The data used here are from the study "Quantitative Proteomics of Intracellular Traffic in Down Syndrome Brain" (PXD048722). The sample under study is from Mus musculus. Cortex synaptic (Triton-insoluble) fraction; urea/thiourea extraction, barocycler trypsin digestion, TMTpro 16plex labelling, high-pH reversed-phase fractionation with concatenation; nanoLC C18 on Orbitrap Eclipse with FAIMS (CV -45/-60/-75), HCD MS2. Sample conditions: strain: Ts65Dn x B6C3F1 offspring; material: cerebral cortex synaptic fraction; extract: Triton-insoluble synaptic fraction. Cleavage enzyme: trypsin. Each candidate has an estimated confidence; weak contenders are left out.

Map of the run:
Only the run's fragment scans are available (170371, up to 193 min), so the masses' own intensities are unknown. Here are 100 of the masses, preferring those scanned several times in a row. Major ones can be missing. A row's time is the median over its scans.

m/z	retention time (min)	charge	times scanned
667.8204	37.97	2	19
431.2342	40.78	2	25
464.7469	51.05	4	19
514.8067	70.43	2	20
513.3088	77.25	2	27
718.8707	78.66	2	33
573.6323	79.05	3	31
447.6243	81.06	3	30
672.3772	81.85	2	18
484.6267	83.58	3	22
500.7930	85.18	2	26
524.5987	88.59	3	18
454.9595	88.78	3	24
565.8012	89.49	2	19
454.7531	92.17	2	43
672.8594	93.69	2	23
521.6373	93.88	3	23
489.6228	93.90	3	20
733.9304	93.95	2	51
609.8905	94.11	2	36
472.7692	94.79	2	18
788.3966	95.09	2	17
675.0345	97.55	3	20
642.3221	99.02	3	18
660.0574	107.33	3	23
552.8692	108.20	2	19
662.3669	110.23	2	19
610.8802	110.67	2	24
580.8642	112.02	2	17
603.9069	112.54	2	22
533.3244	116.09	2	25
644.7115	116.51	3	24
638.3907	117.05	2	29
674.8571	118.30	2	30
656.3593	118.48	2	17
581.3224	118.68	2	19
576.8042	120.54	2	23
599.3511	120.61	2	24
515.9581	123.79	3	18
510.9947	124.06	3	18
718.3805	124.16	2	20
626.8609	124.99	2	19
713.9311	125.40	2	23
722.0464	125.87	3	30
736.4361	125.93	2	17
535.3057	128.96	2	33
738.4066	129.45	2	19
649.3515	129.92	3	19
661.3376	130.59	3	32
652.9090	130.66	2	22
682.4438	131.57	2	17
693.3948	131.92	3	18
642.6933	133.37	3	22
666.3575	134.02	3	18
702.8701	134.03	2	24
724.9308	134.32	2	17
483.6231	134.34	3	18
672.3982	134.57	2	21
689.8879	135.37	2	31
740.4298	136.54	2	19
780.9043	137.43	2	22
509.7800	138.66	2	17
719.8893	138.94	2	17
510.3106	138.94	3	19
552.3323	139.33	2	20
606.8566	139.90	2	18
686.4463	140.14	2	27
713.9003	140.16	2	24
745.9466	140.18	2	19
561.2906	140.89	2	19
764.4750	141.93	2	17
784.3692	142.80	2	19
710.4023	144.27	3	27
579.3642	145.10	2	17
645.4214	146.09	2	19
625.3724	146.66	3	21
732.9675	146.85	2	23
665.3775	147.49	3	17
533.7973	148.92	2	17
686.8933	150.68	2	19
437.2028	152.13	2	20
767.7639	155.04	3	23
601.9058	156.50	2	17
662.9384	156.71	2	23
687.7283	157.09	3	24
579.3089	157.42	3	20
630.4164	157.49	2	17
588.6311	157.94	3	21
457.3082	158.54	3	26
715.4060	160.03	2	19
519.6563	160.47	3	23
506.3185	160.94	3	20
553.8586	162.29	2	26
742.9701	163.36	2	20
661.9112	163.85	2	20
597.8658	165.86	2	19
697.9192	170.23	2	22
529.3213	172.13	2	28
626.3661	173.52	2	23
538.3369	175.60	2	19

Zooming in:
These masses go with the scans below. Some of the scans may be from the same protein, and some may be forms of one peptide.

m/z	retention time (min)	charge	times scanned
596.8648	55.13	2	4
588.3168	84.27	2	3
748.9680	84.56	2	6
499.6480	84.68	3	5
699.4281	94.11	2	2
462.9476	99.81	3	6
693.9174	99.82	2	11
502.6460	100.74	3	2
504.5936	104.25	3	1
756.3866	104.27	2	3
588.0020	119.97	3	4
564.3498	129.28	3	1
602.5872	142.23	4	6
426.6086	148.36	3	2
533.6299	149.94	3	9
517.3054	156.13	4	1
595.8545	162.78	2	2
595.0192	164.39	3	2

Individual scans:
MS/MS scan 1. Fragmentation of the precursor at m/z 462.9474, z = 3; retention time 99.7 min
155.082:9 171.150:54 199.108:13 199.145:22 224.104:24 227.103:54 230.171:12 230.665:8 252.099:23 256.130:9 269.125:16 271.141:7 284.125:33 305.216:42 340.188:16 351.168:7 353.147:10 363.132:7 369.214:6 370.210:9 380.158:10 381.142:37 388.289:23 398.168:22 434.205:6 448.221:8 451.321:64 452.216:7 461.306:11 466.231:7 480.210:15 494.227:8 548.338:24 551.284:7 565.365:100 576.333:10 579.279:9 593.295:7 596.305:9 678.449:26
Suggested sequence: VVNGPEILNK(+304.21) 0.99
Protein: Vesicle-fusing ATPase (Nsf, P46460)
Matched peaks: internal GP = 155.082, a2 = 171.150, internal PE-CO = 199.108, b2 = 199.145, internal PE = 227.103, internal NGP = 269.125, internal VNG = 271.141, internal GPE = 284.125, intact tag = 305.216, internal PEI = 340.188, b4 = 370.210, internal NGPE = 398.168, y1 = 451.321, y2-NH3 = 548.338, y2 = 565.365, b6-NH3 = 579.279, b6 = 596.305, y3 = 678.449

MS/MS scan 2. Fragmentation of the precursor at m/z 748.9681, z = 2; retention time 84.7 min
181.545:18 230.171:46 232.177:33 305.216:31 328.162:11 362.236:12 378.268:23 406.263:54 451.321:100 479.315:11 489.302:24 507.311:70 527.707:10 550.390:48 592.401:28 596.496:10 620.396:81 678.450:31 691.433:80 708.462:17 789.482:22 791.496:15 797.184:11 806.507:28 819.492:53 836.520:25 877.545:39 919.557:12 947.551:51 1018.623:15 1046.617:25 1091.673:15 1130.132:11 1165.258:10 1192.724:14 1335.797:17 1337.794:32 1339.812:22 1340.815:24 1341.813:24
Suggested sequence: (+304.21)-TTIAQQVK(+304.21) 0.99
Protein: Vesicle-fusing ATPase (Nsf, P46460)
Matched peaks: intact tag = 305.216, internal AQQ = 328.162, a1 = 378.268, b1 = 406.263, y1 = 451.321, a2 = 479.315, b2-H2O = 489.302, b2 = 507.311, y2 = 550.390, a3 = 592.401, b3 = 620.396, y3 = 678.450, b4 = 691.433, y4-NH3 = 789.482, a5 = 791.496, y4 = 806.507, b5 = 819.492, y5 = 877.545, a6 = 919.557, b6 = 947.551, a7 = 1018.623, b7 = 1046.617, y7 = 1091.673

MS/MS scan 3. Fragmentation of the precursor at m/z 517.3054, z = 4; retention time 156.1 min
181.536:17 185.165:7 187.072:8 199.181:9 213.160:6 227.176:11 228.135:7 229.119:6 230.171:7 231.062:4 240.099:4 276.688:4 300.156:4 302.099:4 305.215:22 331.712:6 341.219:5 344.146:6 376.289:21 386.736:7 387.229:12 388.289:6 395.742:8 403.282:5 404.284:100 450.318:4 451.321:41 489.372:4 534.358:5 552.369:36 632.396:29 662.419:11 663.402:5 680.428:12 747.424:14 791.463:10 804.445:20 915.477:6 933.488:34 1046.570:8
Suggested sequence: (+304.21)-VLDDGELLVQQTK(+304.21) 0.99
Protein: Vesicle-fusing ATPase (Nsf, P46460)
Matched peaks: internal LV-CO = 185.165, internal GE = 187.072, internal LL-CO = 199.181, internal LV = 213.160, internal LL = 227.176, internal VQ = 228.135, internal LD = 229.119, internal DD = 231.062, y2^2 = 276.688, internal GEL = 300.156, internal DGE = 302.099, intact tag = 305.215, y3-H2O^2 = 331.712, internal LVQ = 341.219, internal LDD = 344.146, a1 = 376.289, y4-H2O^2 = 395.742, b1 = 404.284, y1 = 451.321, a2 = 489.372, y2-H2O = 534.358, y2 = 552.369, b3 = 632.396, y3-H2O = 662.419, y3-NH3 = 663.402, y3 = 680.428, b4 = 747.424, y4-NH3 = 791.463, b5 = 804.445, b6-H2O = 915.477, b6 = 933.488, b7 = 1046.570

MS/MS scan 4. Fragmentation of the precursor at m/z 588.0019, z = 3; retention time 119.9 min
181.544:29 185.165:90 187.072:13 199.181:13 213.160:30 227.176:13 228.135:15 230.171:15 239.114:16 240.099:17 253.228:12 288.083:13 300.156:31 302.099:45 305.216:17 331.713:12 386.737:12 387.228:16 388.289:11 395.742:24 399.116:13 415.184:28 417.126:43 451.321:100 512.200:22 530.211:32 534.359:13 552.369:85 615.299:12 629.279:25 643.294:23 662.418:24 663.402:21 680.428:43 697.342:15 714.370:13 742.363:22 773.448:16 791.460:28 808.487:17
Relative to scan 3, the neutral mass is about 304.21 Da lighter. Recurring here: scan 3's y1, y2 and y3. Moved by the same mass: that scan's b6 to 629.279, b7 to 742.363.
Suggested sequence: VLDDGELLVQQTK(+304.21) 0.99
Protein: Vesicle-fusing ATPase (Nsf, P46460)
Matched peaks: a2 = 185.165, internal GE = 187.072, internal LL-CO = 199.181, b2 = 213.160, internal LL = 227.176, internal VQ = 228.135, internal DDG = 288.083, internal GEL = 300.156, internal DGE = 302.099, intact tag = 305.216, y3-H2O^2 = 331.713, y4-H2O^2 = 395.742, internal DGEL = 415.184, internal DDGE = 417.126, y1 = 451.321, y2-H2O = 534.359, y2 = 552.369, b6 = 629.279, y3-H2O = 662.418, y3-NH3 = 663.402, y3 = 680.428, a7 = 714.370, b7 = 742.363, y4-NH3 = 791.460, y4 = 808.487

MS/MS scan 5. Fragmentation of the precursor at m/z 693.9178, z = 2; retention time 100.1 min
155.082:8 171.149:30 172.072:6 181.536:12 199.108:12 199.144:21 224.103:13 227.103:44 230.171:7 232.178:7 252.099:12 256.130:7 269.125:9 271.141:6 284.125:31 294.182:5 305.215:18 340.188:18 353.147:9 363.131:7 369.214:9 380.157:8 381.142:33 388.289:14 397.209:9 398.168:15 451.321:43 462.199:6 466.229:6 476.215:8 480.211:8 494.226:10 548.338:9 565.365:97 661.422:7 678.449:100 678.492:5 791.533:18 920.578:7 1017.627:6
The same neutral mass as scan 1, in a different charge state and at about the same time. Shared peaks include scan 1's b2, y1, y2 and y3.
Suggested sequence: VVNGPEILNK(+304.21) 0.99
Protein: Vesicle-fusing ATPase (Nsf, P46460)
Matched peaks: internal GP = 155.082, a2 = 171.149, internal NG = 172.072, internal PE-CO = 199.108, b2 = 199.144, internal PE = 227.103, internal NGP = 269.125, internal VNG = 271.141, internal GPE = 284.125, intact tag = 305.215, internal PEI = 340.188, internal GPEI = 397.209, internal NGPE = 398.168, y1 = 451.321, y2-NH3 = 548.338, y2 = 565.365, y3-NH3 = 661.422, y3 = 678.449, y4 = 791.533, y5 = 920.578, y6 = 1017.627

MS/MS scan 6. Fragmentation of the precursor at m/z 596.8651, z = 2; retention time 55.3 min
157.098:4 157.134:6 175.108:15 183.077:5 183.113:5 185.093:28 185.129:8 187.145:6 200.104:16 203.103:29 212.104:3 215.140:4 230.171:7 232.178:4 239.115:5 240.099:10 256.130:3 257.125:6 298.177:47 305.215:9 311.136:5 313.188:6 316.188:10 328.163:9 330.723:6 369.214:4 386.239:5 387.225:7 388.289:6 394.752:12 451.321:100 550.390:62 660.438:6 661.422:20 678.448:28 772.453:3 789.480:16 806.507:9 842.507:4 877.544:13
Relative to scan 2, this peptide measures about 304.21 Da lighter. The peaks in common include scan 2's y1, y2, y3, y4 and y5. Shifted by that mass: scan 2's b2 to 203.103, b3 to 316.188, b4 to 387.225.
Suggested sequence: TTIAQQVK(+304.21) 0.99
Protein: Vesicle-fusing ATPase (Nsf, P46460)
Matched peaks: internal IA-CO = 157.134, a2 = 175.108, b2-H2O = 185.093, internal IA = 185.129, internal TI-CO = 187.145, internal AQ = 200.104, b2 = 203.103, internal TI = 215.140, internal QQ = 257.125, b3-H2O = 298.177, intact tag = 305.215, internal IAQ = 313.188, b3 = 316.188, internal AQQ = 328.163, b4-H2O = 369.214, b4 = 387.225, y1 = 451.321, y2 = 550.390, y3-H2O = 660.438, y3-NH3 = 661.422, y3 = 678.448, y4-NH3 = 789.480, y4 = 806.507, y5 = 877.544

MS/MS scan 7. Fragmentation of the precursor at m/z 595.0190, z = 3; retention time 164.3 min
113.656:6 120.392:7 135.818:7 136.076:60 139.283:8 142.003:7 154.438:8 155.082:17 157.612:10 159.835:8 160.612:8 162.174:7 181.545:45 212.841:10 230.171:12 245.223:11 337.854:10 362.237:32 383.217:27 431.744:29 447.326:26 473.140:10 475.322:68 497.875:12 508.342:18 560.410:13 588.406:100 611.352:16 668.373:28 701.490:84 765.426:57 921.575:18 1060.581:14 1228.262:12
Suggested sequence: (+304.21)-GILLYGPPGCGK(+304.21) 0.99
Protein: Vesicle-fusing ATPase (Nsf, P46460)
Matched peaks: imm. Y = 136.076, internal GP = 155.082, b1 = 362.237, y5^2 = 383.217, y6^2 = 431.744, a2 = 447.326, b2 = 475.322, y2 = 508.342, a3 = 560.410, b3 = 588.406, y3 = 611.352, y4 = 668.373, b4 = 701.490, y5 = 765.426, b6 = 921.575

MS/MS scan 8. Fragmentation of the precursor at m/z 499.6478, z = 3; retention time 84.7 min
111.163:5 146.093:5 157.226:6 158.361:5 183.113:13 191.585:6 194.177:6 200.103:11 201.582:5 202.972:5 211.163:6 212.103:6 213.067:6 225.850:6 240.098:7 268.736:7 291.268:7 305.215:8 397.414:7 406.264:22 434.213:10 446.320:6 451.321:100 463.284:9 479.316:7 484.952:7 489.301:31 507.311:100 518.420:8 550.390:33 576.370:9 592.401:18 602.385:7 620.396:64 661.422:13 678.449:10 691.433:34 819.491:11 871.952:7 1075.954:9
Same neutral mass as scan 2, at another charge and at about the same time. The peaks in common include scan 2's b1, b2, b3, b4, b5, y1, y2 and y3.
Suggested sequence: (+304.21)-TTIAQQVK(+304.21) 0.99
Protein: Vesicle-fusing ATPase (Nsf, P46460)
Matched peaks: internal AQ = 200.103, intact tag = 305.215, b1 = 406.264, y1 = 451.321, a2 = 479.316, b2-H2O = 489.301, b2 = 507.311, y2 = 550.390, a3 = 592.401, b3-H2O = 602.385, b3 = 620.396, y3-NH3 = 661.422, y3 = 678.449, b4 = 691.433, b5 = 819.491

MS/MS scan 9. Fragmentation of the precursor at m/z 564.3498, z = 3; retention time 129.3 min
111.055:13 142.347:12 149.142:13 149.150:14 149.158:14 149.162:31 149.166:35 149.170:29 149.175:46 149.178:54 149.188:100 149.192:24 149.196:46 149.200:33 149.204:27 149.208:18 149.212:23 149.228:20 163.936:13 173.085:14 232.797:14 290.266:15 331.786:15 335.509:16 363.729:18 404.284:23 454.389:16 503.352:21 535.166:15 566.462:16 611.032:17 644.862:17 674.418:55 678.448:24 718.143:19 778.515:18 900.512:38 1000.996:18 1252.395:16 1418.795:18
Compared with scan 1, the neutral mass is about 304.21 Da heavier. The peaks in common include that scan's y3. Moved by the same mass: scan 1's b2 to 503.352, b4 to 674.418, b6 to 900.512.
Suggested sequence: (+304.21)-VVNGPEILNK(+304.21) 0.75; else something unlisted 0.25
Protein: Vesicle-fusing ATPase (Nsf, P46460), if the peptide is right
Matched peaks: b1 = 404.284, b2 = 503.352, b4 = 674.418, y3 = 678.448, b6 = 900.512

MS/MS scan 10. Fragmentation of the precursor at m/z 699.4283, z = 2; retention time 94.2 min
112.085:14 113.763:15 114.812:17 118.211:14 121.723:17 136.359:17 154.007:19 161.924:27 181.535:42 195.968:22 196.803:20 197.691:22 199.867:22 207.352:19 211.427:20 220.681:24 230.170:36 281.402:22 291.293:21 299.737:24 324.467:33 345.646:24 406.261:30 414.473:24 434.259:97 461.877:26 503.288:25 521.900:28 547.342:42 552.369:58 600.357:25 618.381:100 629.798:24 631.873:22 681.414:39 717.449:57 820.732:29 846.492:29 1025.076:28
Suggested sequence: (+304.21)-ELAVETK(+304.21) 0.98
Protein: Vesicle-fusing ATPase (Nsf, P46460)
Matched peaks: a1 = 406.261, b1 = 434.259, b2 = 547.342, y2 = 552.369, b3 = 618.381, y3 = 681.414, b4 = 717.449, b5 = 846.492

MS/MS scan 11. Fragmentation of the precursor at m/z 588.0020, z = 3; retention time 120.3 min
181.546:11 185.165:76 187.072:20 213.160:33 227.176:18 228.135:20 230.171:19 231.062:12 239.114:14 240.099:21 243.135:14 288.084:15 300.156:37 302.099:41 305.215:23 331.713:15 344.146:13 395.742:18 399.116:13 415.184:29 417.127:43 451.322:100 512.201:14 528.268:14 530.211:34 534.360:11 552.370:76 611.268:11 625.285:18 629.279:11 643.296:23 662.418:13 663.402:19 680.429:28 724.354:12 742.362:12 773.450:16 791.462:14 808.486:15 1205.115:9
The same precursor as scan 4 and at about the same time. The peaks in common include that scan's b2, b6, b7, y1, y2, y3 and y4.
Suggested sequence: VLDDGELLVQQTK(+304.21) 0.99
Protein: Vesicle-fusing ATPase (Nsf, P46460)
Matched peaks: a2 = 185.165, internal GE = 187.072, b2 = 213.160, internal LL = 227.176, internal VQ = 228.135, internal DD = 231.062, internal EL = 243.135, internal DDG = 288.084, internal GEL = 300.156, internal DGE = 302.099, intact tag = 305.215, y3-H2O^2 = 331.713, internal LDD = 344.146, y4-H2O^2 = 395.742, internal DGEL = 415.184, internal DDGE = 417.127, y1 = 451.322, y2-H2O = 534.360, y2 = 552.370, b6-H2O = 611.268, b6 = 629.279, y3-H2O = 662.418, y3-NH3 = 663.402, y3 = 680.429, b7-H2O = 724.354, b7 = 742.362, y4-NH3 = 791.462, y4 = 808.486

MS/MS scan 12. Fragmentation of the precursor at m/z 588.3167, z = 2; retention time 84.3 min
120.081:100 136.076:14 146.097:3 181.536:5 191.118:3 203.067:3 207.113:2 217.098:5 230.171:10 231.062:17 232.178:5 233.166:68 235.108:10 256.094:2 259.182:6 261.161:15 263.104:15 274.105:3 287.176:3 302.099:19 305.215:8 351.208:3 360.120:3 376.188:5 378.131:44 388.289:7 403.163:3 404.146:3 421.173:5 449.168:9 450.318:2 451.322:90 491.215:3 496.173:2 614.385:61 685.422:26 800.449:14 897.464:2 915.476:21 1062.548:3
Suggested sequence: IFDDAYK(+304.21) 0.99
Protein: Vesicle-fusing ATPase (Nsf, P46460)
Matched peaks: imm. F = 120.081, imm. Y = 136.076, internal DD-CO = 203.067, internal AY-CO = 207.113, internal DD = 231.062, a2 = 233.166, internal AY = 235.108, b2 = 261.161, internal FD = 263.104, internal DDA = 302.099, intact tag = 305.215, b3 = 376.188, internal FDD = 378.131, internal FDDA = 449.168, y1 = 451.322, b4 = 491.215, y2 = 614.385, y3 = 685.422, y4 = 800.449, y5-H2O = 897.464, y5 = 915.476, y6 = 1062.548

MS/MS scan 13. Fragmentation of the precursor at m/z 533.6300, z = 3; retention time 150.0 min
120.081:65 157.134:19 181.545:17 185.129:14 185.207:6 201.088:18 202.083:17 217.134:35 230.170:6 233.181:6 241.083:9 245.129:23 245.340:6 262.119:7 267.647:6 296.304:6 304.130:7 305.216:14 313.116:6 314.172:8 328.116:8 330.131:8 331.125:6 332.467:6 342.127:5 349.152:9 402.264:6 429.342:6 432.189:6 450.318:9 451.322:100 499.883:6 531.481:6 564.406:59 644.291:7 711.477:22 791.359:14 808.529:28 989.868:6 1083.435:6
Suggested sequence: IAEESNFPFIK(+304.21) 0.99
Protein: Vesicle-fusing ATPase (Nsf, P46460)
Matched peaks: imm. F = 120.081, a2 = 157.134, b2 = 185.129, internal AE = 201.088, internal SN = 202.083, internal FP-CO = 217.134, internal FP = 245.129, internal NF = 262.119, intact tag = 305.216, internal ESN-H2O = 313.116, b3 = 314.172, internal AEE = 330.131, internal ESN = 331.125, internal SNF = 349.152, y1 = 451.322, y2 = 564.406, b6 = 644.291, y3 = 711.477, b7 = 791.359, y4 = 808.529

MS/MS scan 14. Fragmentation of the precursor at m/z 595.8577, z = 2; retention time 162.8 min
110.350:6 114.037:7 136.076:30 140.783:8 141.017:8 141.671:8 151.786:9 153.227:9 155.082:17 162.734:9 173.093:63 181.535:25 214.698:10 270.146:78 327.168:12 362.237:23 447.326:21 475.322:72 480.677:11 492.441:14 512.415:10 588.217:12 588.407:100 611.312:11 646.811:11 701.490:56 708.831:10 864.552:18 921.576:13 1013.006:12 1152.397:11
Compared with scan 7, the neutral mass is about 592.33 Da lighter. The peaks in common include that scan's b1, b2, b3, b4 and b6. Moved by the same mass: that scan's y5 to 173.093 (y2 here).
Suggested sequence: (+304.21)-GILLYGPPG 0.98
Protein: Vesicle-fusing ATPase (Nsf, P46460) (or a close relative)
Matched peaks: imm. Y = 136.076, y2-H2O = 155.082, y2 = 173.093, y3 = 270.146, y4 = 327.168, b1 = 362.237, a2 = 447.326, b2 = 475.322, b3 = 588.407, b4 = 701.490, b5 = 864.552, b6 = 921.576

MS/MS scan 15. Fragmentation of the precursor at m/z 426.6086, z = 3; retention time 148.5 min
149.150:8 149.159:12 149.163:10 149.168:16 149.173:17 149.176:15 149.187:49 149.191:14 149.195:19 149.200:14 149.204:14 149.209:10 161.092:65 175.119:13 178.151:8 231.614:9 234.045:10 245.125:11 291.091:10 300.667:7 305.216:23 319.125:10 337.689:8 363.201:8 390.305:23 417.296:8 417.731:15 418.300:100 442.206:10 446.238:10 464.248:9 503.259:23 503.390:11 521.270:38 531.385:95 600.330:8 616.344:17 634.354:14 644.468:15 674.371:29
Suggested sequence: (+304.21)-LLIIGTTSR 0.99
Protein: Vesicle-fusing ATPase (Nsf, P46460)
Matched peaks: y1 = 175.119, y2-NH3 = 245.125, intact tag = 305.216, y3 = 363.201, a1 = 390.305, b1 = 418.300, y4-H2O = 446.238, y4 = 464.248, y5-H2O = 503.259, a2 = 503.390, y5 = 521.270, b2 = 531.385, y6-H2O = 616.344, y6 = 634.354, b3 = 644.468

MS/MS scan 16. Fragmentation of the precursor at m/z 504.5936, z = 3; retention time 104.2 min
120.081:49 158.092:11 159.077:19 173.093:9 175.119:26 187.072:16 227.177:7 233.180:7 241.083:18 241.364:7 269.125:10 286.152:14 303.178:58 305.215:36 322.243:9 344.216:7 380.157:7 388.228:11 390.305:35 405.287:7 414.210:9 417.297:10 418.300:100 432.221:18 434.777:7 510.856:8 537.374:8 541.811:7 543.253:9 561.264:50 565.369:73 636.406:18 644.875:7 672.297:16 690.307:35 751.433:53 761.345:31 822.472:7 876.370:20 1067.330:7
Suggested sequence: (+304.21)-LFADAEEEQR 0.99
Protein: Vesicle-fusing ATPase (Nsf, P46460)
Matched peaks: imm. F = 120.081, y1-NH3 = 158.092, internal AD-CO = 159.077, y1 = 175.119, internal AD = 187.072, y2-NH3 = 286.152, y2 = 303.178, intact tag = 305.215, a1 = 390.305, y3-H2O = 414.210, b1 = 418.300, y3 = 432.221, a2 = 537.374, y4-H2O = 543.253, y4 = 561.264, b2 = 565.369, b3 = 636.406, y5-H2O = 672.297, y5 = 690.307, b4 = 751.433, y6 = 761.345, b5 = 822.472, y7 = 876.370

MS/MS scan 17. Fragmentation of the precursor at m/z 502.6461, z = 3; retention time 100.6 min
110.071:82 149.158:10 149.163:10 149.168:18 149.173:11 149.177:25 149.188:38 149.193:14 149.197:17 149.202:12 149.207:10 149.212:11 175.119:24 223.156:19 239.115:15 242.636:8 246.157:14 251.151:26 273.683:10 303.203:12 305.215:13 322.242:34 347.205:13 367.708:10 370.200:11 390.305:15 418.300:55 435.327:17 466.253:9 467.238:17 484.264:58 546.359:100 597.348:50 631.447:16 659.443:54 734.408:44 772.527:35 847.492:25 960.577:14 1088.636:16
Suggested sequence: (+304.21)-LQILHIHTAR 0.99
Protein: Vesicle-fusing ATPase (Nsf, P46460)
Matched peaks: imm. H = 110.071, y1 = 175.119, internal LH-CO = 223.156, internal HT = 239.115, y4^2 = 242.636, y2 = 246.157, internal LH = 251.151, intact tag = 305.215, y3 = 347.205, y6^2 = 367.708, a1 = 390.305, b1 = 418.300, y4-H2O = 466.253, y4-NH3 = 467.238, y4 = 484.264, b2 = 546.359, y5 = 597.348, a3 = 631.447, b3 = 659.443, y6 = 734.408, b4 = 772.527, y7 = 847.492, y8 = 960.577, y9 = 1088.636

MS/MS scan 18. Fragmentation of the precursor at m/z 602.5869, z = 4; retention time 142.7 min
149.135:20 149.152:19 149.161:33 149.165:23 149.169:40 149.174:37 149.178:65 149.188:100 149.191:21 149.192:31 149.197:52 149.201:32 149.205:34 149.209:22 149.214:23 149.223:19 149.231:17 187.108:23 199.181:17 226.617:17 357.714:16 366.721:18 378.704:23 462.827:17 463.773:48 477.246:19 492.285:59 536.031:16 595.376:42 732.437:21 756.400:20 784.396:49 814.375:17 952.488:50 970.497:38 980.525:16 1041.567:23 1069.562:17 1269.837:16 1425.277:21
Suggested sequence: NSDRTPLVSVLLEGPPHSGK(+304.21) 0.90
Protein: Vesicle-fusing ATPase (Nsf, P46460)
Matched peaks: y4-H2O^2 = 357.714, y4^2 = 366.721, y6^2 = 463.773, y7^2 = 492.285, y3 = 595.376, y4 = 732.437, a7 = 756.400, b7 = 784.396, b9-H2O = 952.488, b9 = 970.497, a10 = 1041.567, b10 = 1069.562

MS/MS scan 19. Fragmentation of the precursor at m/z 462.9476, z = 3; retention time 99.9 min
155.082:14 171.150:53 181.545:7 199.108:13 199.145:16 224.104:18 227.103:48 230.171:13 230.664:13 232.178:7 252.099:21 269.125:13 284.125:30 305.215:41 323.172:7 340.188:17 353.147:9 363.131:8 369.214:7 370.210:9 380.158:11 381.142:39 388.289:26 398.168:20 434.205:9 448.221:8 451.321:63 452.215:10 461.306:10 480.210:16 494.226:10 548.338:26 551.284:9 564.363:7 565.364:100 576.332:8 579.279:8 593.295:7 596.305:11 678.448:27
Same neutral mass as scan 5, in a different charge state and at about the same time. The peaks in common include scan 5's b2, y1, y2 and y3.
Suggested sequence: VVNGPEILNK(+304.21) 0.99
Protein: Vesicle-fusing ATPase (Nsf, P46460)
Matched peaks: a2 = 171.150, b2 = 199.145, internal NGP = 269.125, internal GPE = 284.125, intact tag = 305.215, internal PEI = 340.188, b4 = 370.210, internal NGPE = 398.168, y1 = 451.321, y2-NH3 = 548.338, y2 = 565.364, b6-NH3 = 579.279, b6 = 596.305, y3 = 678.448

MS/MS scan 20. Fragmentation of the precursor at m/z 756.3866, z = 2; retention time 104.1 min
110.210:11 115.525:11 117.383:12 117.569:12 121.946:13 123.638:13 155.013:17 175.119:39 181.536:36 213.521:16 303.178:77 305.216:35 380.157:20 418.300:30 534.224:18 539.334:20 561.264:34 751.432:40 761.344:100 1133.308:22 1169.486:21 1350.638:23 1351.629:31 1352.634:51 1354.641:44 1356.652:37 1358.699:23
The same neutral mass as scan 16, at another charge and at about the same time. Recurring here: that scan's b1, b4, y1, y2, y4 and y6.
Suggested sequence: (+304.21)-LFADAEEEQR 0.99
Protein: Vesicle-fusing ATPase (Nsf, P46460)
Matched peaks: y1 = 175.119, y2 = 303.178, intact tag = 305.216, b1 = 418.300, y4 = 561.264, b4 = 751.432, y6 = 761.344

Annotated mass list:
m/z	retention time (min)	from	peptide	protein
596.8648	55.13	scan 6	TTIAQQVK(+304.21)	Nsf
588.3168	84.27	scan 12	IFDDAYK(+304.21)	Nsf
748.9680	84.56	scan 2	(+304.21)-TTIAQQVK(+304.21)	Nsf
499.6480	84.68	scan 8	(+304.21)-TTIAQQVK(+304.21)	Nsf
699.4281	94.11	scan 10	(+304.21)-ELAVETK(+304.21)	Nsf
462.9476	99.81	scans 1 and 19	VVNGPEILNK(+304.21)	Nsf
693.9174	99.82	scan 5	VVNGPEILNK(+304.21)	Nsf
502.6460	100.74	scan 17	(+304.21)-LQILHIHTAR	Nsf
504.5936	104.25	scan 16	(+304.21)-LFADAEEEQR	Nsf
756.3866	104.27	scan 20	(+304.21)-LFADAEEEQR	Nsf
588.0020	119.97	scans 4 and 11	VLDDGELLVQQTK(+304.21)	Nsf
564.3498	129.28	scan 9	(+304.21)-VVNGPEILNK(+304.21) (uncertain)	Nsf, if the peptide is right
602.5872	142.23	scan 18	NSDRTPLVSVLLEGPPHSGK(+304.21)	Nsf
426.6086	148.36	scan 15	(+304.21)-LLIIGTTSR	Nsf
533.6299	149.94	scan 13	IAEESNFPFIK(+304.21)	Nsf
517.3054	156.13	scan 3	(+304.21)-VLDDGELLVQQTK(+304.21)	Nsf
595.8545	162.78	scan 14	(+304.21)-GILLYGPPG	Nsf (or a close relative)
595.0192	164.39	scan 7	(+304.21)-GILLYGPPGCGK(+304.21)	Nsf

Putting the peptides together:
- Scans 1, 2, 3, 4, 5, 6, 7, 8, 10, 11, 12, 13, 14, 15, 16, 17, 18, 19 and 20: 12 peptides of Vesicle-fusing ATPase (Nsf, P46460). These scans cover residues 255-266, 284-293, 305-314, 404-413, 428-434, 517-549, 556-566, 588-594, 640-648 and 692-699 of its 744 residues. 1 of the peptides could also come from a close relative. Scan 9 may belong here too.